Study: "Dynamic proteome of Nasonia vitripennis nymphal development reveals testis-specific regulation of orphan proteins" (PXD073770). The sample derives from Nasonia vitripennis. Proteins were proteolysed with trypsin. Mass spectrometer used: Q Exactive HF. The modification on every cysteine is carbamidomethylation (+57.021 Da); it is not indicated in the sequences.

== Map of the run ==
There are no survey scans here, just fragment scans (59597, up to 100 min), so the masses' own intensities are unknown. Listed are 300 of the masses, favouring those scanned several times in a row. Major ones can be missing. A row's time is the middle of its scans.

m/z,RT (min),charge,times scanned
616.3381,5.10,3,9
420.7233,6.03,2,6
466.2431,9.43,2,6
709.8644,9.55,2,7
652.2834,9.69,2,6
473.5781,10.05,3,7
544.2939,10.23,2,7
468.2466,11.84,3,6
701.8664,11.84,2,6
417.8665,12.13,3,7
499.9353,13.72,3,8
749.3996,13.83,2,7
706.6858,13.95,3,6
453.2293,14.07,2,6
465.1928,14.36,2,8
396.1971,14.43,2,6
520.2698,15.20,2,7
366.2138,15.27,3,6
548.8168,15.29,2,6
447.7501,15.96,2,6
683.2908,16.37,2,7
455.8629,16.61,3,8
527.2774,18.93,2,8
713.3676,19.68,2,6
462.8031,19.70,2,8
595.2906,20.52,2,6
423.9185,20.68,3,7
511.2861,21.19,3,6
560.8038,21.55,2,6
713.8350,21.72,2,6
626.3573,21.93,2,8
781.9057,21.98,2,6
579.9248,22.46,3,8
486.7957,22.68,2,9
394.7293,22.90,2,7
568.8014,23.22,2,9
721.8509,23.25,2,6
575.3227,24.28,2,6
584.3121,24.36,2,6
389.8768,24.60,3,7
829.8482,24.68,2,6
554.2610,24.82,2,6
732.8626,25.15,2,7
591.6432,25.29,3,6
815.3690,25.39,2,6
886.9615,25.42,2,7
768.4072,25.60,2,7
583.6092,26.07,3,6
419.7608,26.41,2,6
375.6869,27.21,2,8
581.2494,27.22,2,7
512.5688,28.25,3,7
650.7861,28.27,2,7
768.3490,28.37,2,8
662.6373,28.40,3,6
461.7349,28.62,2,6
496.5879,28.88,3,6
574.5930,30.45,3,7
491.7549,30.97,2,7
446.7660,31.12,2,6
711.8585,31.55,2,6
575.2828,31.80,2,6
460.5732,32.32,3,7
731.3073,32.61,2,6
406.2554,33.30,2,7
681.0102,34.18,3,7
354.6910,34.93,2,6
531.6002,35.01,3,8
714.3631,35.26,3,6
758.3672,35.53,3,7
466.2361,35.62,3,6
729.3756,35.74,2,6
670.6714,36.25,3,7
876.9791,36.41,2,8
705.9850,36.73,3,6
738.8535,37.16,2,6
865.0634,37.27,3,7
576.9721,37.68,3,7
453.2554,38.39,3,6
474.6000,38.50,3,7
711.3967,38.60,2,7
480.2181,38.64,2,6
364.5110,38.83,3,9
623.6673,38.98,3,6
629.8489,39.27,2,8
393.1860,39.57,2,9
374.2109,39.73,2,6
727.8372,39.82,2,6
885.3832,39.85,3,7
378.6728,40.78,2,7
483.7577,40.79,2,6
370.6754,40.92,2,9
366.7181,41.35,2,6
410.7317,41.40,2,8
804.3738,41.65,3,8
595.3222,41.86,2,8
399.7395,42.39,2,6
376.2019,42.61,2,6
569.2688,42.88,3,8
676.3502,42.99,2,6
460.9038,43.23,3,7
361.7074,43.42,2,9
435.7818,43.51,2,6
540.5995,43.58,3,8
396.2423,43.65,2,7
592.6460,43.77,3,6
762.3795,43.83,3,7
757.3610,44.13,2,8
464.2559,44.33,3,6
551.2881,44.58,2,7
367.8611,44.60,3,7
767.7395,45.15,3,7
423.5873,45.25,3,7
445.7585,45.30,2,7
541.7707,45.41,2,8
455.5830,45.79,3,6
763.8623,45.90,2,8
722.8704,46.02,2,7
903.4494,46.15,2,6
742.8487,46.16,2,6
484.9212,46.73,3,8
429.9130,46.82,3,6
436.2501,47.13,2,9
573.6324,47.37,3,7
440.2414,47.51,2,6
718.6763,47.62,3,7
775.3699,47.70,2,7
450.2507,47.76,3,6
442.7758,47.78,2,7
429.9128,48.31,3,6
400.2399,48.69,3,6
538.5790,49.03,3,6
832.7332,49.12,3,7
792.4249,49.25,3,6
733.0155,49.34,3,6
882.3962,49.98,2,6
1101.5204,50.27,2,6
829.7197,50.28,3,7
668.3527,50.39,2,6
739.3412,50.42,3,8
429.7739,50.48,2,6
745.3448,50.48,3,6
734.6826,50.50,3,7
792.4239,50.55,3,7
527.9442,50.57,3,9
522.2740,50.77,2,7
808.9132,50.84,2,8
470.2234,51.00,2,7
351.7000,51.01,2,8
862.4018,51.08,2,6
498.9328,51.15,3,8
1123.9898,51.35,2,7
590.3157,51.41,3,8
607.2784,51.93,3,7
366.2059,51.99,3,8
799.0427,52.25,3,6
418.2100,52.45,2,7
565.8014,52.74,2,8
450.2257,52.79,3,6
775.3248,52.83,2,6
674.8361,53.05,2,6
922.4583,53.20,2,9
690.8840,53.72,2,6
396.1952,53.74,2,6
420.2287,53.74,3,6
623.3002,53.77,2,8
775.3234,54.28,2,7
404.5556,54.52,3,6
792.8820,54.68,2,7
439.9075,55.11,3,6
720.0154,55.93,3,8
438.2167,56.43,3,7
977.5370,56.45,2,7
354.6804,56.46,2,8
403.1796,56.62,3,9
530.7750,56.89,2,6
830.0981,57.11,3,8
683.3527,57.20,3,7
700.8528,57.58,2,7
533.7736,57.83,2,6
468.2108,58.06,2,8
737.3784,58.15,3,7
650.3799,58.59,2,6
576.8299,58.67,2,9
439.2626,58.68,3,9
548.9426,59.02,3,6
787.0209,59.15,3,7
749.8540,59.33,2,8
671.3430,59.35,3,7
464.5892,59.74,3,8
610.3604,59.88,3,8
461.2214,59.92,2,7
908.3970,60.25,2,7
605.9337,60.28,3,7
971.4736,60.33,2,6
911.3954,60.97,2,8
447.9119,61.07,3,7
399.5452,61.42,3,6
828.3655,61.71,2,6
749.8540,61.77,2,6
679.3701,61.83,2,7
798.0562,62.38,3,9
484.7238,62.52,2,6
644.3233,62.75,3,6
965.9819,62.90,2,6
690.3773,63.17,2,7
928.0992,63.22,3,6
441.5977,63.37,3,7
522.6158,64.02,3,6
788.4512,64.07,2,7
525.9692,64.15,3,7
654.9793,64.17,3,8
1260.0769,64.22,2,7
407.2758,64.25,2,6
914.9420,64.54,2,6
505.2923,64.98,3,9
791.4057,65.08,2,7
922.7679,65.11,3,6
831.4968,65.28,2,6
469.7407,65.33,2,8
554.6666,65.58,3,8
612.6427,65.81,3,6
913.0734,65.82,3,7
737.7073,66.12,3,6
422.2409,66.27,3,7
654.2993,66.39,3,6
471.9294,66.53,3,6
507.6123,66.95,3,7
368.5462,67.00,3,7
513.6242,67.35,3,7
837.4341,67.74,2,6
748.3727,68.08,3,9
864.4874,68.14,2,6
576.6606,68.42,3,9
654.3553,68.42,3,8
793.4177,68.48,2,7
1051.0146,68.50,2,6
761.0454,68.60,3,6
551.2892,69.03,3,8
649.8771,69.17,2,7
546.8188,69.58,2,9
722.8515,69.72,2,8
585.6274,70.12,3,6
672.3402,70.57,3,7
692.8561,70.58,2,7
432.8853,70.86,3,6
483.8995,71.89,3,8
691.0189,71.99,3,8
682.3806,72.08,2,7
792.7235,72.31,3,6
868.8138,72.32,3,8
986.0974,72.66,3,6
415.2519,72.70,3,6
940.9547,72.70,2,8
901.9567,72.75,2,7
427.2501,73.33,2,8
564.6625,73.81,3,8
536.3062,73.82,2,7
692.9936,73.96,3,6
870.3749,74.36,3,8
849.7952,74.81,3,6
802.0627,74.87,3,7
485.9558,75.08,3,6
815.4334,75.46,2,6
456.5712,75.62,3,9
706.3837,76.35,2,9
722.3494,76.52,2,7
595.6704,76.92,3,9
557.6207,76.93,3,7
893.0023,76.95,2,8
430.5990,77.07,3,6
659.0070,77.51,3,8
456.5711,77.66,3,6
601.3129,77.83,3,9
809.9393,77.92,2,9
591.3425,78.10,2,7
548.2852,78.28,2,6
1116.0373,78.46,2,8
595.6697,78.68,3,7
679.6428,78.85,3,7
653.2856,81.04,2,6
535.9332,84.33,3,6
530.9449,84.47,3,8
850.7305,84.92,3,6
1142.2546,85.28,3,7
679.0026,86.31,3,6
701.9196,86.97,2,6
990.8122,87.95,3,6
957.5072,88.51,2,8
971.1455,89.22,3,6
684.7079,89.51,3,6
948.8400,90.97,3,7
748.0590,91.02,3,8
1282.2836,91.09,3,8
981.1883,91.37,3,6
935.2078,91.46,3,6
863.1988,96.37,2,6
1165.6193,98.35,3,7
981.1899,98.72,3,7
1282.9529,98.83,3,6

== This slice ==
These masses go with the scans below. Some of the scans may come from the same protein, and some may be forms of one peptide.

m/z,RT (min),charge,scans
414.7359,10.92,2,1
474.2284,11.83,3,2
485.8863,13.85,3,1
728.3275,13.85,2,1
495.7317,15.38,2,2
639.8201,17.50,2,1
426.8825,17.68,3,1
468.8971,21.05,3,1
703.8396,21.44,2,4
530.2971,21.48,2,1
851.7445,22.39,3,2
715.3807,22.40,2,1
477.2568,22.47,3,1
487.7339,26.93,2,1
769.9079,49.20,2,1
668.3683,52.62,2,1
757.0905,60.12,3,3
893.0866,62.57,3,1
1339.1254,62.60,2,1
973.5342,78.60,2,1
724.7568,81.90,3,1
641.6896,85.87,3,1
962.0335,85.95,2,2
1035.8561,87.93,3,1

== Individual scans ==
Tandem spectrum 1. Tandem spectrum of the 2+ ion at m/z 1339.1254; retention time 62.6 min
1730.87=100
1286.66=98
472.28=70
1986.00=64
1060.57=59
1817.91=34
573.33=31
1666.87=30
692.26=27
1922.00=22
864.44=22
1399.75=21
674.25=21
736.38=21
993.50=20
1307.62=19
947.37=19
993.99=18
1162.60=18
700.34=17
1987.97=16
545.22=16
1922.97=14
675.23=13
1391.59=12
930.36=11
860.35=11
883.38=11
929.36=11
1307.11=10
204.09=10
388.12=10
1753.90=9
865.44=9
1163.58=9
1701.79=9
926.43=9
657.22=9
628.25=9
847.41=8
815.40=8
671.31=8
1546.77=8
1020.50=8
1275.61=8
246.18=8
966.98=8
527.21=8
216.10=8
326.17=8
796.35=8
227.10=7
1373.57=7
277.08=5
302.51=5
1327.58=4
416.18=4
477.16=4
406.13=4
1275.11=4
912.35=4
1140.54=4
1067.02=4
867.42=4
Ion assignments:
* 246.18 = y2
* 472.28 = y4
* 573.33 = y5
* 736.38 = y6
* 864.44 = y7
* 1060.57 = y9
* 1286.66 = y11
* 1399.75 = y12
* 1546.77 = y13
* 1730.87 = y15
* 1817.91 = y16
* 1986.00 = y18
* 993.50 = y18++
* 1067.02 = y19++
* 216.10 = b2
* 416.18 = b4
* 545.22 = b5
* 692.26 = b6
* 860.35 = b8
* 947.37 = b9
* 1391.59 = b13
* 1666.87 = y15-CH4SO
* 1753.90 = y16-CH4SO
* 1922.00 = y18-CH4SO
* 527.21 = b5-H2O
* 628.25 = b6-CH4SO
* 674.25 = b6-H2O
* 675.23 = b6-NH3
* 796.35 = b8-CH4SO
* 883.38 = b9-CH4SO
* 929.36 = b9-H2O
* 930.36 = b9-NH3
* 1373.57 = b13-H2O
* 227.10 = int PE
* 277.08 = int EM(ox)
* 326.17 = int EPV
* 388.12 = int EEM(ox)-H2O
* 406.13 = int EEM(ox)
* 477.16 = int AEEM(ox)
* 671.31 = int PSM(ox)LPE
Plausible peptides:
1. TNAEEM(ox)PASPSM(ox)LPEPVQYTPEVK (prob. 0.99)
Protein: Cuticle protein 6 (A0A7M7HEC3)

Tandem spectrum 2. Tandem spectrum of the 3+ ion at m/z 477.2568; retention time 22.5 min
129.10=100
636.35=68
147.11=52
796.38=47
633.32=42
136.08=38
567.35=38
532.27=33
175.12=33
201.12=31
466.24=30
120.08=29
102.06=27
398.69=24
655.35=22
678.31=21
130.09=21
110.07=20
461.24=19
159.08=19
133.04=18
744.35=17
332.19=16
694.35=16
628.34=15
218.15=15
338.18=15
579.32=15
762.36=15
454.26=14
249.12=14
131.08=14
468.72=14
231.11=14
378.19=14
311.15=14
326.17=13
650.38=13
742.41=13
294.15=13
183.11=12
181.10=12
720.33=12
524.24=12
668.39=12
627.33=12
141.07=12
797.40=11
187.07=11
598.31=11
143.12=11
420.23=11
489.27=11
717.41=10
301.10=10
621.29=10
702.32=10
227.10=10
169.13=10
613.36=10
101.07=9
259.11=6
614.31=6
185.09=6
Ion assignments:
* 147.11 = y1
* 218.15 = y2
* 332.19 = y3
* 461.24 = y4
* 532.27 = y5
* 633.32 = y6
* 762.36 = y7
* 454.26 = b4
* 567.35 = b5
* 668.39 = b6
* 129.10 = y1-H2O
* 130.09 = y1-NH3
* 201.12 = y2-NH3
* 744.35 = y7-H2O
* 650.38 = b6-H2O
* 326.17 = int PVE
* 102.06 = Imm-E
Plausible peptides:
1. KPVELTETAENAK (prob. 0.99)
Protein: Cuticle protein 6 (A0A7M7HEC3)

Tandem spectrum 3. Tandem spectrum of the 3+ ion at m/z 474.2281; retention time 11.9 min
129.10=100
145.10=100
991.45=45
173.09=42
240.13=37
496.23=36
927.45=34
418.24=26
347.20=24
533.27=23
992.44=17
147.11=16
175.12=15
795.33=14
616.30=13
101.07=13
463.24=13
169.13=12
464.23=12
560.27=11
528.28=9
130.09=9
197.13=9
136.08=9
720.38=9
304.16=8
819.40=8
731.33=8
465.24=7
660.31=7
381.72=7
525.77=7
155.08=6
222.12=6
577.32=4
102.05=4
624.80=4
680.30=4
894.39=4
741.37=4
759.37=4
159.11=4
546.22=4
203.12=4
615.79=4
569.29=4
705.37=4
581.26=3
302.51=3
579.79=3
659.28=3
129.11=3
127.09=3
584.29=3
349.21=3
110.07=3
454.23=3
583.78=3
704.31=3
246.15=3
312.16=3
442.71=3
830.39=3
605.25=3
Ion assignments:
* 175.12 = y1
* 246.15 = y2
* 347.20 = y3
* 418.24 = y4
* 533.27 = y5
* 680.30 = y6
* 795.33 = y7
* 894.39 = y8
* 991.45 = y9
* 496.23 = y9++
* 560.27 = y10++
* 624.80 = y11++
* 660.31 = y12++
* 173.09 = b2
* 741.37 = b7
* 616.30 = y6-CH4SO
* 731.33 = y7-CH4SO
* 830.39 = y8-CH4SO
* 927.45 = y9-CH4SO
* 464.23 = y9-CH4SO++
* 528.28 = y10-CH4SO++
* 615.79 = y11-H2O++
* 155.08 = b2-H2O
* 145.10 = a2
* 169.13 = int PV-CO
* 197.13 = int PV
* 102.05 = Imm-E
* 129.11 = Imm-R
Plausible peptides:
1. TAEKPVDM(ox)DATAR (prob. 0.99)
Protein: Cuticle protein 6 (A0A7M7HEC3)

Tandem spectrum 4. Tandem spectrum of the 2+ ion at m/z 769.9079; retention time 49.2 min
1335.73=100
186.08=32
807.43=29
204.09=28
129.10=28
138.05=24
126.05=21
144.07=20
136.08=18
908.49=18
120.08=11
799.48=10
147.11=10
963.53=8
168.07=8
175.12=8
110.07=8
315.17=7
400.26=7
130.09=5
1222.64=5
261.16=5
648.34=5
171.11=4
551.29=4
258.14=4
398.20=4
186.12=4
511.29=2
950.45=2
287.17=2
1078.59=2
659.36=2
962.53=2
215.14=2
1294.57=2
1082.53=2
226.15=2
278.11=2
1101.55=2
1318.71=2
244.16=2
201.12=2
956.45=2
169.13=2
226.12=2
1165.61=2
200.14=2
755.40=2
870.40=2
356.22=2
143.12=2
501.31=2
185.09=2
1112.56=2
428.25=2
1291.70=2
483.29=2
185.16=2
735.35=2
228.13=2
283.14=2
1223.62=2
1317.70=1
Ion assignments:
* 175.12 = y1
* 807.43 = y7
* 908.49 = y8
* 511.29 = y9++
* 1078.59 = y10
* 1165.61 = y11
* 1222.64 = y12
* 171.11 = b2
* 258.14 = b3
* 315.17 = b4
* 428.25 = b5
* 143.12 = a2
* 287.17 = a4
* 400.26 = a5
* 138.05 = oxonium HexNAc fragment
* 144.07 = oxonium HexNAc fragment
* 168.07 = oxonium HexNAc-2H2O
* 186.08 = oxonium HexNAc-H2O
* 204.09 = oxonium HexNAc
* 1335.73 = Y0
* 201.12 = int SL
* 215.14 = int IT
* 136.08 = Imm-Y
Plausible peptides:
1. IGSGITPAYTSLR and O-linked sugar of composition HexNAc1 (+203.079 Da), position not fixed by the fragments (prob. 0.90)
Protein: Cuticle protein 6 (A0A7M7HEC3)

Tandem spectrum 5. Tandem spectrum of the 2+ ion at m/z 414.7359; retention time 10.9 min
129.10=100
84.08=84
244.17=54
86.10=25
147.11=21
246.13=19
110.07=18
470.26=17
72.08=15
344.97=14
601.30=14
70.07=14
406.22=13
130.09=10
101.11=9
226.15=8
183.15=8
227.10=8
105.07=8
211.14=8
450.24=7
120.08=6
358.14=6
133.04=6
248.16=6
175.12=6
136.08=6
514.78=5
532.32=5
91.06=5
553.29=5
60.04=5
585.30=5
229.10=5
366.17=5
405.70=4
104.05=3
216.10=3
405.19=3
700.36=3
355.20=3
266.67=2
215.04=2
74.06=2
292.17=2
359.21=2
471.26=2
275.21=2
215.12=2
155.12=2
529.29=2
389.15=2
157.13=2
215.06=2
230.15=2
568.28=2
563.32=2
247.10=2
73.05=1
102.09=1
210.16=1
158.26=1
Ion assignments:
* 147.11 = y1
* 244.17 = y2
* 470.26 = y4
* 601.30 = y5
* 359.21 = b3
* 585.30 = b5
* 129.10 = y1-H2O
* 130.09 = y1-NH3
* 226.15 = y2-H2O
* 355.20 = y3-H2O
* 210.16 = b2-H2O
* 211.14 = b2-NH3
* 568.28 = b5-NH3
* 101.11 = a1
* 406.22 = p-NH3++
* 358.14 = int MPE
* 70.07 = Imm-P
* 72.08 = Imm-V
* 84.08 = Imm-K-NH3
* 104.05 = Imm-M
Plausible peptides:
1. KVMPEPK (prob. 0.99)
Protein: Cuticle protein 6 (A0A7M7HEC3)

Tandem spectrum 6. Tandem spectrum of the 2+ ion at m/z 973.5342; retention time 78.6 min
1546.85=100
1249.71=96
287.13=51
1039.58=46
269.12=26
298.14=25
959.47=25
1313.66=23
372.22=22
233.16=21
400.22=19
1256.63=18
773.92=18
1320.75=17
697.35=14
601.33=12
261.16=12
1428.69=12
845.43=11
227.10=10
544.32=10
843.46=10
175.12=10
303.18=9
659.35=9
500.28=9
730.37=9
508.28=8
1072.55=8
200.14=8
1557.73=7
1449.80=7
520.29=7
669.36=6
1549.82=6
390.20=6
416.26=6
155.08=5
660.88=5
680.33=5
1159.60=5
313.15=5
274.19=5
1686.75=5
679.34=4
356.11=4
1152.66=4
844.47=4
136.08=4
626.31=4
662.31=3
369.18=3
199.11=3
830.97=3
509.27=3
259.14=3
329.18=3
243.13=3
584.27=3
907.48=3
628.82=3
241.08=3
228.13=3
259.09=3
Ion assignments:
* 175.12 = y1
* 274.19 = y2
* 500.28 = y4
* 601.33 = y5
* 730.37 = y6
* 843.46 = y7
* 1039.58 = y9
* 520.29 = y9++
* 1152.66 = y10
* 1249.71 = y11
* 1320.75 = y12
* 660.88 = y12++
* 1449.80 = y13
* 1546.85 = y14
* 773.92 = y14++
* 287.13 = b3
* 400.22 = b4
* 626.31 = b6
* 697.35 = b7
* 907.48 = b9
* 155.08 = b2-H2O
* 269.12 = b3-H2O
* 679.34 = b7-H2O
* 259.14 = a3
* 372.22 = a4
* 669.36 = a7
* 199.11 = int TP
* 200.14 = int NL-CO
* 227.10 = int PE
* 228.13 = int NL
* 243.13 = int IE
* 298.14 = int PEA
* 329.18 = int TNL
* 508.28 = int PEAPL
Plausible peptides:
1. ATNLPEAPLPVIETPEVR (prob. 0.99)
Protein: Cuticle protein 6 (A0A7M7HEC3)
Likely co-fragmented peptide: FLEEDGPSLNWDQIQR (2+, m/z 973.97): b2 261.16, y2 303.18, b3 390.20, y3 416.26, y4 544.32, y5 659.35, y6 845.43, y7 959.47, y8 1072.55, y10 1256.63, y11 1313.66, y12 1428.69, y13 1557.73

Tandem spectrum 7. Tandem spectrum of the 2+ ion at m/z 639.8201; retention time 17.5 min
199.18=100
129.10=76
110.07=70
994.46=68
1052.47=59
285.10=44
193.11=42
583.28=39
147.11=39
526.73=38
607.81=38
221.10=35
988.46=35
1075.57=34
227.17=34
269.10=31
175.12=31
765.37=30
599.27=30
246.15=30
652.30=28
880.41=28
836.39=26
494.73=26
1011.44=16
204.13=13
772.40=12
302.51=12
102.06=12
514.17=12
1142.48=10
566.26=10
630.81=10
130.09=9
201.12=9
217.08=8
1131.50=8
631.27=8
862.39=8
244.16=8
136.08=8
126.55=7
Ion assignments:
* 147.11 = y1
* 204.13 = y2
* 836.39 = y7
* 1052.47 = y9
* 526.73 = y9++
* 583.28 = y10++
* 227.17 = b2
* 129.10 = y1-H2O
* 130.09 = y1-NH3
* 772.40 = y7-CH4SO
* 988.46 = y9-CH4SO
* 199.18 = a2
* 630.81 = p-H2O++
* 102.06 = Imm-E
Plausible peptides:
1. LLSEAEM(ox)REGK (prob. 0.99)
Protein: Cuticle protein 6 (A0A7M7HEC3)
Likely co-fragmented peptide: M(ox)HNDIYNEAR (2+, m/z 639.78): y1 175.12, y2 246.15, b2 285.10, b4 514.17, y5 652.30, y7 880.41, y8 994.46

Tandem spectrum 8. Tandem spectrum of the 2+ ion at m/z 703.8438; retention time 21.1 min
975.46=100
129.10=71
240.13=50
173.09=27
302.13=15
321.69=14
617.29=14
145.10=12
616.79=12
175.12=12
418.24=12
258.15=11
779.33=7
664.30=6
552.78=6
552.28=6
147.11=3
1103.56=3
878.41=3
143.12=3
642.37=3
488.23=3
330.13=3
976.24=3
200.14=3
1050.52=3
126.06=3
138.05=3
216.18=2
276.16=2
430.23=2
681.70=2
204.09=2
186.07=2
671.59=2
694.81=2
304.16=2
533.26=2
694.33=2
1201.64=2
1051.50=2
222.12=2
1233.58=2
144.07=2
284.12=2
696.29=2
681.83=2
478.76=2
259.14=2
Ion assignments:
* 175.12 = y1
* 418.24 = y4
* 533.26 = y5
* 664.30 = y6
* 779.33 = y7
* 878.41 = y8
* 975.46 = y9
* 488.23 = y9++
* 1103.56 = y10
* 552.28 = y10++
* 616.79 = y11++
* 173.09 = b2
* 302.13 = b3
* 430.23 = b4
* 284.12 = b3-H2O
* 145.10 = a2
* 694.33 = p-NH3++
* 240.13 = int EK-H2O
* 258.15 = int EK
* 552.78 = y10++ iso1
* 617.29 = y11++ iso1
Plausible peptides:
1. TAEKPVDMDATAR as its M+2 isotope (prob. 0.99)
Protein: Cuticle protein 6 (A0A7M7HEC3)

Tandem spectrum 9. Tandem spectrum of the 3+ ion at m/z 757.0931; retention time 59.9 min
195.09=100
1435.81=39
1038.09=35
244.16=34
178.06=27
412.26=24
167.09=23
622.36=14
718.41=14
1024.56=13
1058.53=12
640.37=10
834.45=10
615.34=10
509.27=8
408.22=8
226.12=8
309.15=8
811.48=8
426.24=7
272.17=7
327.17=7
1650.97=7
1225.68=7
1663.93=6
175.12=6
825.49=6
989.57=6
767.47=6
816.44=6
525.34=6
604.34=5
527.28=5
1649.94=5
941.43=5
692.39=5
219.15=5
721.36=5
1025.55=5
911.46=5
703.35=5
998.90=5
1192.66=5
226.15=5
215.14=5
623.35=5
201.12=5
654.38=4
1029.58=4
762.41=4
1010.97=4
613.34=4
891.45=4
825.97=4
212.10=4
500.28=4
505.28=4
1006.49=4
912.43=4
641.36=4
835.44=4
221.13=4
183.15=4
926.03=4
Ion assignments:
* 244.16 = y2
* 412.26 = y4
* 525.34 = y5
* 654.38 = y6
* 767.47 = y7
* 1225.68 = y11
* 613.34 = y11++
* 1435.81 = y13
* 718.41 = y13++
* 1649.94 = y15
* 825.49 = y15++
* 989.57 = y19++
* 1038.09 = y20++
* 195.09 = b2
* 721.36 = b8
* 834.45 = b9
* 226.15 = y2-H2O
* 604.34 = y11-H2O++
* 1029.58 = y20-NH3++
* 703.35 = b8-H2O
* 816.44 = b9-H2O
* 167.09 = a2
* 201.12 = int TV
* 215.14 = int TL
* 226.12 = int PGA
* 327.17 = int PGAT
* 426.24 = int PGATV
* 527.28 = int PGATVT
Plausible peptides:
1. GHPGATVTLPLSENKLEIPAPK (prob. 0.99)
Protein: Cuticle protein 6 (A0A7M7HEC3)

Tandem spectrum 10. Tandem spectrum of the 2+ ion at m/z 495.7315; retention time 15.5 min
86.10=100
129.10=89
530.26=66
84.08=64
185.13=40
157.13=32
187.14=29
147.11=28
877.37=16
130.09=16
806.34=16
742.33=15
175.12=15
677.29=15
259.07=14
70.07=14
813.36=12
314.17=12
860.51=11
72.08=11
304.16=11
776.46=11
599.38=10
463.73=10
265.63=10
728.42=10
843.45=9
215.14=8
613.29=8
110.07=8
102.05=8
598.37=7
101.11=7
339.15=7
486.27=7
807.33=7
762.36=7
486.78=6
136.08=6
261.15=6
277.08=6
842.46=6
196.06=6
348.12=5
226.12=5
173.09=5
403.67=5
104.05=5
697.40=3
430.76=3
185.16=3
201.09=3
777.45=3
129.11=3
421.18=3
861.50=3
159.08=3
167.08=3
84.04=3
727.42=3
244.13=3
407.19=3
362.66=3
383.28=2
Ion assignments:
* 175.12 = y1
* 304.16 = y2
* 530.26 = y4
* 265.63 = y4++
* 677.29 = y5
* 339.15 = y5++
* 806.34 = y6
* 403.67 = y6++
* 877.37 = y7
* 185.13 = b2
* 314.17 = b3
* 613.29 = y5-CH4SO
* 742.33 = y6-CH4SO
* 157.13 = a2
* 463.73 = p-CH4SO++
* 173.09 = int AE-CO
* 201.09 = int AE
* 259.07 = int EM(ox)-H2O
* 277.08 = int EM(ox)
* 348.12 = int AEM(ox)
* 70.07 = Imm-P
* 84.04 = Imm-E-H2O
* 86.10 = Imm-L/I
* 102.05 = Imm-E
* 104.05 = Imm-M
* 129.11 = Imm-R
Plausible peptides:
1. IAEM(ox)PEER (prob. 0.99)
Protein: Cuticle protein 6 (A0A7M7HEC3)

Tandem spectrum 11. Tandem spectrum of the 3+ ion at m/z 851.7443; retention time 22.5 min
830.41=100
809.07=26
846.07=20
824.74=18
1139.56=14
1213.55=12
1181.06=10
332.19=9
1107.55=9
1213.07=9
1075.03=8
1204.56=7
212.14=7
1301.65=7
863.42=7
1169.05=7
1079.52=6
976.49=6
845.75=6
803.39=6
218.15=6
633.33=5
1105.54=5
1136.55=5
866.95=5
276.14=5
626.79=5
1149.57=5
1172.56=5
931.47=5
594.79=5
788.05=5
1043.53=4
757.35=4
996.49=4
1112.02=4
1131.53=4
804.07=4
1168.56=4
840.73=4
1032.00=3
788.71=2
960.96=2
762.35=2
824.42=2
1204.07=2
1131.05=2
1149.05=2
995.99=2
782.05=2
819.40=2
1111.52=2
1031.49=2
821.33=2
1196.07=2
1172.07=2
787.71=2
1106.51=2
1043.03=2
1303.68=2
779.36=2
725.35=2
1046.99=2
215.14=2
Against scan 2, this peptide measures about 1123.46 Da heavier. Shared peaks include scan 2's y2, y3, y6 and y7.
Ion assignments:
* 218.15 = y2
* 332.19 = y3
* 633.33 = y6
* 762.35 = y7
* 863.42 = y8
* 976.49 = y9
* 1105.54 = y10
* 1301.65 = y12
* 866.95 = y15++
* 931.47 = y16++
* 995.99 = y17++
* 1031.49 = y18++
* 1075.03 = y19++
* 1139.56 = y20++
* 1213.07 = y21++
* 276.14 = b2
* 821.33 = b7
* 626.79 = b10++
* 960.96 = b16++
* 1046.99 = b18++
* 1111.52 = b19++
* 1168.56 = b20++
* 1204.07 = b21++
* 1043.03 = y19-CH4SO++
* 1107.55 = y20-CH4SO++
* 1131.05 = y20-NH3++
* 1181.06 = y21-CH4SO++
* 1204.56 = y21-NH3++
* 212.14 = b2-CH4SO
* 830.41 = p-CH4SO+++
* 845.75 = p-H2O+++
* 846.07 = p-NH3+++
* 996.49 = y17++ iso1
* 1032.00 = y18++ iso1
* 1043.53 = y19-CH4SO++ iso1
* 1112.02 = b19++ iso1
* 1169.05 = b20++ iso1
Plausible peptides:
1. KM(ox)ESAEEM(ox)RKPVELTETAENAK (prob. 0.99)
Protein: Cuticle protein 6 (A0A7M7HEC3)

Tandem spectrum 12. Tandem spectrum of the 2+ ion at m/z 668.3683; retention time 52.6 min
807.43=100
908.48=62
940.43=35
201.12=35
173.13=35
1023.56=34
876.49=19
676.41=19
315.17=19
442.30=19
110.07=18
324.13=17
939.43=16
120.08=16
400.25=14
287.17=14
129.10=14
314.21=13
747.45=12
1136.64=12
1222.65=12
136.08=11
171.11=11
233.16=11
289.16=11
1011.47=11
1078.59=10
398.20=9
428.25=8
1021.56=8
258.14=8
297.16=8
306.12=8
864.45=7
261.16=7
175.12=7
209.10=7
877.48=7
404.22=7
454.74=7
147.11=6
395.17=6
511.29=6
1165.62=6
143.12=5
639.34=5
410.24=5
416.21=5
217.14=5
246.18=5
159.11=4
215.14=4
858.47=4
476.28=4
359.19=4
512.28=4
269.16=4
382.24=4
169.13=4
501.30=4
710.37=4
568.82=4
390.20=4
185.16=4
Ion assignments:
* 175.12 = y1
* 476.28 = y4
* 639.34 = y5
* 710.37 = y6
* 807.43 = y7
* 404.22 = y7++
* 908.48 = y8
* 454.74 = y8++
* 1021.56 = y9
* 511.29 = y9++
* 1078.59 = y10
* 1165.62 = y11
* 1222.65 = y12
* 171.11 = b2
* 258.14 = b3
* 315.17 = b4
* 428.25 = b5
* 297.16 = b4-H2O
* 410.24 = b5-H2O
* 143.12 = a2
* 287.17 = a4
* 400.25 = a5
* 359.19 = int SGIT
* 136.08 = Imm-Y
Plausible peptides:
1. IGSGITPAYTSLR (prob. 0.99)
Protein: Cuticle protein 6 (A0A7M7HEC3)
Likely co-fragmented peptide: SIIFEAPHPVVK (2+, m/z 668.88): y1 147.11, b2 201.12, y2 246.18, b3 314.21, y4 442.30, y6 676.41, y7 747.45, y8 876.49, y9 1023.56, y10 1136.64

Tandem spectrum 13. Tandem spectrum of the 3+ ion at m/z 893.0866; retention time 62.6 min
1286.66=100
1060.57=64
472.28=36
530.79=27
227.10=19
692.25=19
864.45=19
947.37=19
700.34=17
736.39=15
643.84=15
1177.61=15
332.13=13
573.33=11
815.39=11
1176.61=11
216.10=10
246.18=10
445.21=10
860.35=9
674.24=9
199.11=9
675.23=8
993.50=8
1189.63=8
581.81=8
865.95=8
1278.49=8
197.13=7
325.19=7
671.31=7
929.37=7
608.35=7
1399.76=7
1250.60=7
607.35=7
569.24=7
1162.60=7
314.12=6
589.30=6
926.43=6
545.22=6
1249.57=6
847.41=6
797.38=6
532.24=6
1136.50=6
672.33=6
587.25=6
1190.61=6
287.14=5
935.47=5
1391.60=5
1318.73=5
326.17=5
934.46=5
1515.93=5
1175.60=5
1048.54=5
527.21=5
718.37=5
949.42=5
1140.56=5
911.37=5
Same neutral mass as scan 1, at another charge and at about the same time. Shared peaks include scan 1's y4, y5, y6, y7, y9, y11, y12 and y18++.
Ion assignments:
* 246.18 = y2
* 472.28 = y4
* 573.33 = y5
* 736.39 = y6
* 864.45 = y7
* 1060.57 = y9
* 530.79 = y9++
* 1189.63 = y10
* 1286.66 = y11
* 643.84 = y11++
* 1399.76 = y12
* 865.95 = y15++
* 993.50 = y18++
* 216.10 = b2
* 287.14 = b3
* 545.22 = b5
* 692.25 = b6
* 860.35 = b8
* 947.37 = b9
* 1278.49 = b12
* 1391.60 = b13
* 718.37 = y6-H2O
* 847.41 = y7-NH3
* 527.21 = b5-H2O
* 674.24 = b6-H2O
* 675.23 = b6-NH3
* 929.37 = b9-H2O
* 197.13 = int PV
* 199.11 = int TP
* 227.10 = int PE
* 314.12 = int PSM(ox)-H2O
* 325.19 = int PVQ
* 332.13 = int PSM(ox)
* 445.21 = int PSM(ox)L
* 587.25 = int PASPSM(ox)
* 589.30 = int PVQYT
* 671.31 = int PSM(ox)LPE
Plausible peptides:
1. TNAEEM(ox)PASPSM(ox)LPEPVQYTPEVK (prob. 0.99)
Protein: Cuticle protein 6 (A0A7M7HEC3)

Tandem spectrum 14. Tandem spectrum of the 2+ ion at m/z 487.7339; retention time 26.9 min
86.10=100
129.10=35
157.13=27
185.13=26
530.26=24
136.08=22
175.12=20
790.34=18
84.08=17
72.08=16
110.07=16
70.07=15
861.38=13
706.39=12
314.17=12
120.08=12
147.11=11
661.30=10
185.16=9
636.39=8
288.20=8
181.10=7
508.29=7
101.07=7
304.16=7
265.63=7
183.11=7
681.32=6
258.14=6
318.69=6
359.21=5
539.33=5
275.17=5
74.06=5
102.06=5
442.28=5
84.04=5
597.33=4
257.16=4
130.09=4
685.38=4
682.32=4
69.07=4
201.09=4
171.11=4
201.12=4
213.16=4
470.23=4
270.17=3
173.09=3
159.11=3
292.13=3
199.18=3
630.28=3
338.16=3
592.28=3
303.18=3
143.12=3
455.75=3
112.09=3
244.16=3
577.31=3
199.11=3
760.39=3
Relative to scan 10, this peptide measures about 16.00 Da lighter. Shared peaks include that scan's b2, b3, y1, y2, y4 and y4++. Shifted by that mass: scan 10's y5 to 661.30, y6 to 790.34, y7 to 861.38.
Ion assignments:
* 175.12 = y1
* 304.16 = y2
* 530.26 = y4
* 265.63 = y4++
* 661.30 = y5
* 790.34 = y6
* 861.38 = y7
* 185.13 = b2
* 314.17 = b3
* 157.13 = a2
* 173.09 = int AE-CO
* 201.09 = int AE
* 70.07 = Imm-P
* 84.04 = Imm-E-H2O
* 86.10 = Imm-L/I
* 102.06 = Imm-E
* 112.09 = Imm-R-NH3
Plausible peptides:
1. IAEMPEER (prob. 0.99)
Protein: Cuticle protein 6 (A0A7M7HEC3)

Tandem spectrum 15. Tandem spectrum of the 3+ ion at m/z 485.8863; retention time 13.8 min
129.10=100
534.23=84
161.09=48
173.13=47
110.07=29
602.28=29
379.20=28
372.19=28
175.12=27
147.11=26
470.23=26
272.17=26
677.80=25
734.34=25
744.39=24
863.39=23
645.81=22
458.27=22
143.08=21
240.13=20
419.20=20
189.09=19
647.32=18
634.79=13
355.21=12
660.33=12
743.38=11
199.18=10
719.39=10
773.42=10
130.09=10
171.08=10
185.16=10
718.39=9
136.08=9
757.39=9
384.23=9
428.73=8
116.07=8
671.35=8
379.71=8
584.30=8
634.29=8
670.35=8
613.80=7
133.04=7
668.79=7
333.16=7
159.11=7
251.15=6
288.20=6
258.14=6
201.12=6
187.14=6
Ion assignments:
* 175.12 = y1
* 272.17 = y2
* 419.20 = y3
* 534.23 = y4
* 647.32 = y5
* 734.34 = y6
* 863.39 = y7
* 634.29 = y10++
* 677.80 = y11++
* 189.09 = b2
* 355.21 = y3-CH4SO
* 470.23 = y4-CH4SO
* 670.35 = y6-CH4SO
* 602.28 = y10-CH4SO++
* 645.81 = y11-CH4SO++
* 668.79 = y11-H2O++
* 171.08 = b2-H2O
* 161.09 = a2
Plausible peptides:
1. TSM(ox)EKESIDM(ox)PR (prob. 0.99)
Protein: Cuticle protein 6 (A0A7M7HEC3)

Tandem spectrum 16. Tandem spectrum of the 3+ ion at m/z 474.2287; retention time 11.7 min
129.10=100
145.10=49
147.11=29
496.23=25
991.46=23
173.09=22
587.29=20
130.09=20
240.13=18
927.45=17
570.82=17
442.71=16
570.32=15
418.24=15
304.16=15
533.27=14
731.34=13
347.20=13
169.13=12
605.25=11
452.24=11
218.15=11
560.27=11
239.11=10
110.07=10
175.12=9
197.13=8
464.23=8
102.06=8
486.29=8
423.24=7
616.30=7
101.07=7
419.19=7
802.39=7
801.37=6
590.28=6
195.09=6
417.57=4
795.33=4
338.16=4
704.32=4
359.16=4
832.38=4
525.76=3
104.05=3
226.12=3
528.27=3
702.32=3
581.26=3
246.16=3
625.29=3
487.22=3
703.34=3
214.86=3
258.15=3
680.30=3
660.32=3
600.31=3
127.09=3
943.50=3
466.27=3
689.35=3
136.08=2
The same precursor as scan 3 and at about the same time. Recurring here: scan 3's y4, y5, y6, y7, y9, y9++, y10++ and y12++.
Ion assignments:
* 175.12 = y1
* 246.16 = y2
* 347.20 = y3
* 418.24 = y4
* 533.27 = y5
* 680.30 = y6
* 795.33 = y7
* 991.46 = y9
* 496.23 = y9++
* 560.27 = y10++
* 660.32 = y12++
* 173.09 = b2
* 616.30 = y6-CH4SO
* 927.45 = y9-CH4SO
* 464.23 = y9-CH4SO++
* 487.22 = y9-H2O++
* 528.27 = y10-CH4SO++
* 145.10 = a2
* 359.16 = int DATA
* 102.06 = Imm-E
* 104.05 = Imm-M
Plausible peptides:
1. TAEKPVDM(ox)DATAR (prob. 0.99)
Protein: Cuticle protein 6 (A0A7M7HEC3)

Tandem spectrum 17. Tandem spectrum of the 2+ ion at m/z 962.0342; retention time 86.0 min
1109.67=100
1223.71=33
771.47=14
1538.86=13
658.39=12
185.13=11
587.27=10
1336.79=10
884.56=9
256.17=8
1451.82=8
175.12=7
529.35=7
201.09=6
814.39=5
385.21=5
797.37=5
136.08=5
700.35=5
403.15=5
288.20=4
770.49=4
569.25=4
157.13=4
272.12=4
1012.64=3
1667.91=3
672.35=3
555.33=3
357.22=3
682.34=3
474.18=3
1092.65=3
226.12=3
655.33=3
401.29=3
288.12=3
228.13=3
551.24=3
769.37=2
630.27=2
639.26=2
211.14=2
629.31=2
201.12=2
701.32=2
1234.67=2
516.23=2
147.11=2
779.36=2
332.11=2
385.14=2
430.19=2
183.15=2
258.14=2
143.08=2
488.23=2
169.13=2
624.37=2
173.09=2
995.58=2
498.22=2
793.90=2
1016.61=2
Ion assignments:
* 175.12 = y1
* 288.20 = y2
* 401.29 = y3
* 529.35 = y4
* 658.39 = y5
* 771.47 = y6
* 884.56 = y7
* 1109.67 = y9
* 555.33 = y9++
* 1223.71 = y10
* 1336.79 = y11
* 1451.82 = y12
* 1538.86 = y13
* 1667.91 = y14
* 185.13 = b2
* 256.17 = b3
* 385.21 = b4
* 587.27 = b6
* 700.35 = b7
* 814.39 = b8
* 995.58 = y8-NH3
* 569.25 = b6-H2O
* 682.34 = b7-H2O
* 797.37 = b8-NH3
* 157.13 = a2
* 672.35 = a7
* 143.08 = int AA
* 173.09 = int AE-CO
* 201.09 = int AE
* 226.12 = int PQ
* 228.13 = int LN
* 272.12 = int AAE
* 288.12 = int AES
* 332.11 = int ESD
* 403.15 = int AESD
* 430.19 = int SDLN
Plausible peptides:
1. LAAESDLNPQLLEQLLR (prob. 0.99)
Protein: Cuticle protein 6 (A0A7M7HEC3)

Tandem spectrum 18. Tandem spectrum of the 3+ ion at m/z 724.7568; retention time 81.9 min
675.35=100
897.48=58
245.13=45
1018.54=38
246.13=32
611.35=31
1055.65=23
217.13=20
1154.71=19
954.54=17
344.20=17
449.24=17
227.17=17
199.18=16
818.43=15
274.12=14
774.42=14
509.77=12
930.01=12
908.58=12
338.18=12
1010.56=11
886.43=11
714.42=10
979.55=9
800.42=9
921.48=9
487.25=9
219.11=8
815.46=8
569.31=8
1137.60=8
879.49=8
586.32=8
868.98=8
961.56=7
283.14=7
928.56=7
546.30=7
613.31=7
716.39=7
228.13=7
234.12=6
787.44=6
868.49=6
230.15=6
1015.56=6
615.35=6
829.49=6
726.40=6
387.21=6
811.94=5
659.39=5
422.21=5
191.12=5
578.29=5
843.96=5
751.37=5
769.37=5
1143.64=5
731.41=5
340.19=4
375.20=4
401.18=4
Ion assignments:
* 422.21 = y3
* 578.29 = y5
* 675.35 = y6
* 338.18 = y6++
* 774.42 = y7
* 921.48 = y8
* 1018.54 = y9
* 509.77 = y9++
* 227.17 = b2
* 908.58 = b8
* 1055.65 = b9
* 1154.71 = b10
* 611.35 = y6-CH4SO
* 954.54 = y9-CH4SO
* 199.18 = a2
* 340.19 = int PIE
* 344.20 = int FVP
* 401.18 = int PGVM(ox)
* 487.25 = int PIEF
* 586.32 = int PIEFV
Plausible peptides:
1. LLITKPIEFVPFVPGVM(ox)QK (prob. 0.99)
Protein: Cuticle protein 6 (A0A7M7HEC3)

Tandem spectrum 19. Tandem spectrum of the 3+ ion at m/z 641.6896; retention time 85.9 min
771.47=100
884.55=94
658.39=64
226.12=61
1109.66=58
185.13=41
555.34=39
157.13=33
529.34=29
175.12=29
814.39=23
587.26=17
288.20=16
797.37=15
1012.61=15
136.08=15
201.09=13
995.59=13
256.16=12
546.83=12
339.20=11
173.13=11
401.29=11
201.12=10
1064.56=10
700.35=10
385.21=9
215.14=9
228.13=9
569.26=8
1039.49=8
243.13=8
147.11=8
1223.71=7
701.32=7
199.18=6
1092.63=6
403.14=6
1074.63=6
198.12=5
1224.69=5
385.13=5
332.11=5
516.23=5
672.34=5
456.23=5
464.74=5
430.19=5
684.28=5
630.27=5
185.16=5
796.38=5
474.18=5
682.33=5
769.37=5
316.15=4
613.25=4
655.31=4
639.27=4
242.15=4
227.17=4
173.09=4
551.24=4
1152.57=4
The same neutral mass as scan 17, at another charge and at about the same time. Shared peaks include that scan's y3, y4, y5, y6, y7, y9, y9++ and y10.
Ion assignments:
* 175.12 = y1
* 288.20 = y2
* 401.29 = y3
* 529.34 = y4
* 658.39 = y5
* 771.47 = y6
* 884.55 = y7
* 1012.61 = y8
* 1109.66 = y9
* 555.34 = y9++
* 1223.71 = y10
* 185.13 = b2
* 256.16 = b3
* 385.21 = b4
* 587.26 = b6
* 700.35 = b7
* 814.39 = b8
* 1039.49 = b10
* 995.59 = y8-NH3
* 1092.63 = y9-NH3
* 546.83 = y9-NH3++
* 569.26 = b6-H2O
* 682.33 = b7-H2O
* 796.38 = b8-H2O
* 797.37 = b8-NH3
* 157.13 = a2
* 173.09 = int AE-CO
* 198.12 = int PQ-CO
* 199.18 = int LL-CO
* 201.09 = int AE
* 215.14 = int LE-CO
* 226.12 = int PQ
* 227.17 = int LL
* 228.13 = int LN
* 242.15 = int QL
* 243.13 = int LE
* 316.15 = int SDL
* 332.11 = int ESD
* 339.20 = int PQL
* 403.14 = int AESD
* 430.19 = int SDLN
Plausible peptides:
1. LAAESDLNPQLLEQLLR (prob. 0.99)
Protein: Cuticle protein 6 (A0A7M7HEC3)

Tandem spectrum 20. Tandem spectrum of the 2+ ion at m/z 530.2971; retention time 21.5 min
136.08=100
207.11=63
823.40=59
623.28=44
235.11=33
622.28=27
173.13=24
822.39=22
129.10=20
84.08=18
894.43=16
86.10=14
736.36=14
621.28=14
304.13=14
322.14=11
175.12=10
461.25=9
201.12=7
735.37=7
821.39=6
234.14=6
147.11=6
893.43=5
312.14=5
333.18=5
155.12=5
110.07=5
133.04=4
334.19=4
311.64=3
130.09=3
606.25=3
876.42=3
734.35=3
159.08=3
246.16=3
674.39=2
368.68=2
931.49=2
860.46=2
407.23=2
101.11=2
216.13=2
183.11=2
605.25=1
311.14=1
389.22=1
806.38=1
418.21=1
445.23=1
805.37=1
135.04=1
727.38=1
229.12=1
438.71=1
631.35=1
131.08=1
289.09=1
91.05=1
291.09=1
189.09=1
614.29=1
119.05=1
Ion assignments:
* 147.11 = y1
* 234.14 = y2
* 674.39 = y6
* 860.46 = y8
* 931.49 = y9
* 614.29 = b6
* 727.38 = b7
* 129.10 = y1-H2O
* 130.09 = y1-NH3
* 216.13 = y2-H2O
* 183.11 = b2-NH3
* 101.11 = a1
* 84.08 = Imm-K-NH3
* 86.10 = Imm-L/I
Plausible peptides:
1. KADAPMIVSK (prob. 0.90)
Protein: Cuticle protein 6 (A0A7M7HEC3)

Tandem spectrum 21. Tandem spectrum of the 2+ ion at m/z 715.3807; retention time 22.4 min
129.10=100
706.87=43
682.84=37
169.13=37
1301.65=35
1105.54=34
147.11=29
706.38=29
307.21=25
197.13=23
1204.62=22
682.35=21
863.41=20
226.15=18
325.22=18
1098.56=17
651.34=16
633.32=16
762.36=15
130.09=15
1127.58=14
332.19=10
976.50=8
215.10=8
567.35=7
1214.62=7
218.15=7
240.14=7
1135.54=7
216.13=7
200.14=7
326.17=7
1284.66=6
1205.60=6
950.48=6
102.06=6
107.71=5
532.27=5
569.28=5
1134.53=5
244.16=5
The same neutral mass as scan 2, in a different charge state and at about the same time. The peaks in common include that scan's b5, y1, y2, y3, y5, y6 and y7.
Ion assignments:
* 147.11 = y1
* 218.15 = y2
* 332.19 = y3
* 532.27 = y5
* 633.32 = y6
* 762.36 = y7
* 863.41 = y8
* 976.50 = y9
* 1105.54 = y10
* 1204.62 = y11
* 1301.65 = y12
* 651.34 = y12++
* 226.15 = b2
* 325.22 = b3
* 567.35 = b5
* 1098.56 = b10
* 129.10 = y1-H2O
* 130.09 = y1-NH3
* 200.14 = y2-H2O
* 307.21 = b3-H2O
* 706.38 = p-H2O++
* 706.87 = p-NH3++
* 169.13 = int PV-CO
* 197.13 = int PV
* 326.17 = int PVE
* 102.06 = Imm-E
Plausible peptides:
1. KPVELTETAENAK (prob. 0.99)
Protein: Cuticle protein 6 (A0A7M7HEC3)

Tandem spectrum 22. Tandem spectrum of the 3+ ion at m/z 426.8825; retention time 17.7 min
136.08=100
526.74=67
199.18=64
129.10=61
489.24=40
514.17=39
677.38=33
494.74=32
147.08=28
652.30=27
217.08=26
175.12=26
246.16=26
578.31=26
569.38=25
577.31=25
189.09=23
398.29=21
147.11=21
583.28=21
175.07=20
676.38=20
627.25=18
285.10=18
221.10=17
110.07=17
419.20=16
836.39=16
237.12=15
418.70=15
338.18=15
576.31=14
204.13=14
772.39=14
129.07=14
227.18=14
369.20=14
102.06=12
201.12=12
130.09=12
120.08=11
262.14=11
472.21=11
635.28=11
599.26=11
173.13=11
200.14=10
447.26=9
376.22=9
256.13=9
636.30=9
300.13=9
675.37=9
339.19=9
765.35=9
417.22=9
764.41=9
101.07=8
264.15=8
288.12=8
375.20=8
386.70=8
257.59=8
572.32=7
The same neutral mass as scan 7, in a different charge state and at about the same time. The peaks in common include that scan's b2, y1, y2, y7, y9++ and y10++.
Ion assignments:
* 147.11 = y1
* 204.13 = y2
* 636.30 = y5
* 765.35 = y6
* 836.39 = y7
* 418.70 = y7++
* 526.74 = y9++
* 583.28 = y10++
* 227.18 = b2
* 129.10 = y1-H2O
* 130.09 = y1-NH3
* 772.39 = y7-CH4SO
* 386.70 = y7-CH4SO++
* 494.74 = y9-CH4SO++
* 199.18 = a2
* 288.12 = int SEA
* 102.06 = Imm-E
Plausible peptides:
1. LLSEAEM(ox)REGK (prob. 0.99)
Protein: Cuticle protein 6 (A0A7M7HEC3)
Likely co-fragmented peptide: M(ox)HNDIYNEAR (3+, m/z 426.86): y1 175.12, y2 246.16, b2 285.10, y3 375.20, y4 489.24, b4 514.17, b5 627.25, y5 652.30

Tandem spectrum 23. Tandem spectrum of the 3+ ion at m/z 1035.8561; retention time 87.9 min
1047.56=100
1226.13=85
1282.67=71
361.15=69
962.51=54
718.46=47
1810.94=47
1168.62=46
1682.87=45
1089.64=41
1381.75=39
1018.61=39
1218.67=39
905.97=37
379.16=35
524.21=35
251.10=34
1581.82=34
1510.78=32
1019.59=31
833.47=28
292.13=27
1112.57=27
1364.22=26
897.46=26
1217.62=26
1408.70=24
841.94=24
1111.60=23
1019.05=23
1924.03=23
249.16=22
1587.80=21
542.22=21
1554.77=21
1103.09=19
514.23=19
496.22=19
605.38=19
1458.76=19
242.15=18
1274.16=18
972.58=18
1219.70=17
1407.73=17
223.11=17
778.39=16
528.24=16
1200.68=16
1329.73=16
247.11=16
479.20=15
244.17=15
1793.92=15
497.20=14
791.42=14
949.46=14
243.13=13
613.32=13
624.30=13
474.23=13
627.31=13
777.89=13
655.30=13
Ion assignments:
* 605.38 = y5
* 718.46 = y6
* 833.47 = y7
* 1018.61 = y9
* 1089.64 = y10
* 1218.67 = y11
* 1381.75 = y12
* 1510.78 = y13
* 1581.82 = y14
* 791.42 = y14++
* 1682.87 = y15
* 841.94 = y15++
* 1810.94 = y16
* 905.97 = y16++
* 1924.03 = y17
* 962.51 = y17++
* 1019.05 = y18++
* 1047.56 = y19++
* 1111.60 = y20++
* 1168.62 = y21++
* 1226.13 = y22++
* 1282.67 = y23++
* 1364.22 = y24++
* 1407.73 = y25++
* 292.13 = b3
* 379.16 = b4
* 542.22 = b5
* 655.30 = b6
* 1200.68 = y11-H2O
* 1793.92 = y16-NH3
* 897.46 = y16-NH3++
* 1103.09 = y20-NH3++
* 1217.62 = y22-NH3++
* 1274.16 = y23-NH3++
* 361.15 = b4-H2O
* 524.21 = b5-H2O
* 514.23 = a5
* 627.31 = a6
* 223.11 = int YS-CO
* 242.15 = int IQ
* 251.10 = int YS
Plausible peptides:
1. GAYSYIDNQGLIQTAEYEAGKDLGFLIR (prob. 0.99)
Protein: Cuticle protein 6 (A0A7M7HEC3)

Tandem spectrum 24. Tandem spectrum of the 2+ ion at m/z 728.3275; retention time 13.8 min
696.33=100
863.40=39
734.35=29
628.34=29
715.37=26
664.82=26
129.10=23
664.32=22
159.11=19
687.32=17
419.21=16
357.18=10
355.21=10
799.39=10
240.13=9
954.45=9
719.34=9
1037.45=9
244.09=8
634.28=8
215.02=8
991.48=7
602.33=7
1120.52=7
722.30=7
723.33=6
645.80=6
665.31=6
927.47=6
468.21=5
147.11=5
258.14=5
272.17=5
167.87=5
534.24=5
The same neutral mass as scan 15, in a different charge state and at about the same time. Recurring here: scan 15's y2, y3, y4, y6, y7 and y10++.
Ion assignments:
* 272.17 = y2
* 419.21 = y3
* 534.24 = y4
* 734.35 = y6
* 863.40 = y7
* 991.48 = y8
* 1120.52 = y9
* 634.28 = y10++
* 722.30 = b6
* 1037.45 = b9
* 355.21 = y3-CH4SO
* 799.39 = y7-CH4SO
* 696.33 = p-CH4SO++
Plausible peptides:
1. TSM(ox)EKESIDM(ox)PR (prob. 0.99)
Protein: Cuticle protein 6 (A0A7M7HEC3)

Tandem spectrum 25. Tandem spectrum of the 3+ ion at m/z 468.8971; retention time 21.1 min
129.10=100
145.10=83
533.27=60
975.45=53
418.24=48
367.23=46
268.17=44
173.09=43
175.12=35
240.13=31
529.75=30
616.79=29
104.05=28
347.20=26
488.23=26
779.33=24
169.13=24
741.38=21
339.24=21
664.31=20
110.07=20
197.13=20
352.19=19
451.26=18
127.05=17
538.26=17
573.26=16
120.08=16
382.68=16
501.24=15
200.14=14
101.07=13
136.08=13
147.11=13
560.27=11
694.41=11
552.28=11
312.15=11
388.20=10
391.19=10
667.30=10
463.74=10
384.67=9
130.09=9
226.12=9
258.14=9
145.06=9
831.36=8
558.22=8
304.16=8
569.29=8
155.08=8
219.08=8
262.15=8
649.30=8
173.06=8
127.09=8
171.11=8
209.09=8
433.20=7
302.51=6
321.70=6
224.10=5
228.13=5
Against scan 3, this peptide measures about 15.99 Da lighter. The peaks in common include scan 3's b2, b7, y1, y3, y4 and y5. Moved by the same mass, divided by the ion's charge: scan 3's y6 to 664.31, y7 to 779.33, y9 to 975.45, y9++ to 488.23, y10++ to 552.28.
Ion assignments:
* 175.12 = y1
* 347.20 = y3
* 418.24 = y4
* 533.27 = y5
* 664.31 = y6
* 779.33 = y7
* 975.45 = y9
* 488.23 = y9++
* 552.28 = y10++
* 173.09 = b2
* 741.38 = b7
* 155.08 = b2-H2O
* 145.10 = a2
* 169.13 = int PV-CO
* 197.13 = int PV
* 240.13 = int EK-H2O
* 258.14 = int EK
* 312.15 = int PVD
* 558.22 = int PVDMD
* 104.05 = Imm-M
Plausible peptides:
1. TAEKPVDMDATAR (prob. 0.99)
Protein: Cuticle protein 6 (A0A7M7HEC3)

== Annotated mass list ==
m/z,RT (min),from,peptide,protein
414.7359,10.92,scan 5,KVMPEPK,Cuticle protein 6 (A0A7M7HEC3)
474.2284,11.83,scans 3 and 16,TAEKPVDM(ox)DATAR,Cuticle protein 6 (A0A7M7HEC3)
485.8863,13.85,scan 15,TSM(ox)EKESIDM(ox)PR,Cuticle protein 6 (A0A7M7HEC3)
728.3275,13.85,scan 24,TSM(ox)EKESIDM(ox)PR,Cuticle protein 6 (A0A7M7HEC3)
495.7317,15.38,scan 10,IAEM(ox)PEER,Cuticle protein 6 (A0A7M7HEC3)
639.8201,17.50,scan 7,LLSEAEM(ox)REGK,Cuticle protein 6 (A0A7M7HEC3)
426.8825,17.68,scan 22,LLSEAEM(ox)REGK,Cuticle protein 6 (A0A7M7HEC3)
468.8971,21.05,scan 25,TAEKPVDMDATAR,Cuticle protein 6 (A0A7M7HEC3)
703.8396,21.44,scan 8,TAEKPVDMDATAR as its M+2 isotope,Cuticle protein 6 (A0A7M7HEC3)
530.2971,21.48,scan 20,KADAPMIVSK,Cuticle protein 6 (A0A7M7HEC3)
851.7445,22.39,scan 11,KM(ox)ESAEEM(ox)RKPVELTETAENAK,Cuticle protein 6 (A0A7M7HEC3)
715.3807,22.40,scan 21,KPVELTETAENAK,Cuticle protein 6 (A0A7M7HEC3)
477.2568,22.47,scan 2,KPVELTETAENAK,Cuticle protein 6 (A0A7M7HEC3)
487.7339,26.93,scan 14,IAEMPEER,Cuticle protein 6 (A0A7M7HEC3)
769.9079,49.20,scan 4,"IGSGITPAYTSLR, carrying O-linked sugar of composition HexNAc1 (+203.079 Da) at an undetermined site",Cuticle protein 6 (A0A7M7HEC3)
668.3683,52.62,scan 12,IGSGITPAYTSLR,Cuticle protein 6 (A0A7M7HEC3)
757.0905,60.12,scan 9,GHPGATVTLPLSENKLEIPAPK,Cuticle protein 6 (A0A7M7HEC3)
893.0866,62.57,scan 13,TNAEEM(ox)PASPSM(ox)LPEPVQYTPEVK,Cuticle protein 6 (A0A7M7HEC3)
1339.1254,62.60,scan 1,TNAEEM(ox)PASPSM(ox)LPEPVQYTPEVK,Cuticle protein 6 (A0A7M7HEC3)
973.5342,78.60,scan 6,ATNLPEAPLPVIETPEVR,Cuticle protein 6 (A0A7M7HEC3)
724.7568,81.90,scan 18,LLITKPIEFVPFVPGVM(ox)QK,Cuticle protein 6 (A0A7M7HEC3)
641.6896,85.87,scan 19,LAAESDLNPQLLEQLLR,Cuticle protein 6 (A0A7M7HEC3)
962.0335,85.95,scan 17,LAAESDLNPQLLEQLLR,Cuticle protein 6 (A0A7M7HEC3)
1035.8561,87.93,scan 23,GAYSYIDNQGLIQTAEYEAGKDLGFLIR,Cuticle protein 6 (A0A7M7HEC3)

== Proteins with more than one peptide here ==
- Scans 1, 2, 3, 4, 5, 6, 7, 8, 9, 10, 11, 12, 13, 14, 15, 16, 17, 18, 19, 20, 21, 22, 23, 24 and 25: 15 peptides of Cuticle protein 6 (A0A7M7HEC3). These scans cover residues 55-100, 109-119, 148-184, 205-228, 244-295, 310-344 and 449-467 of its 483 residues.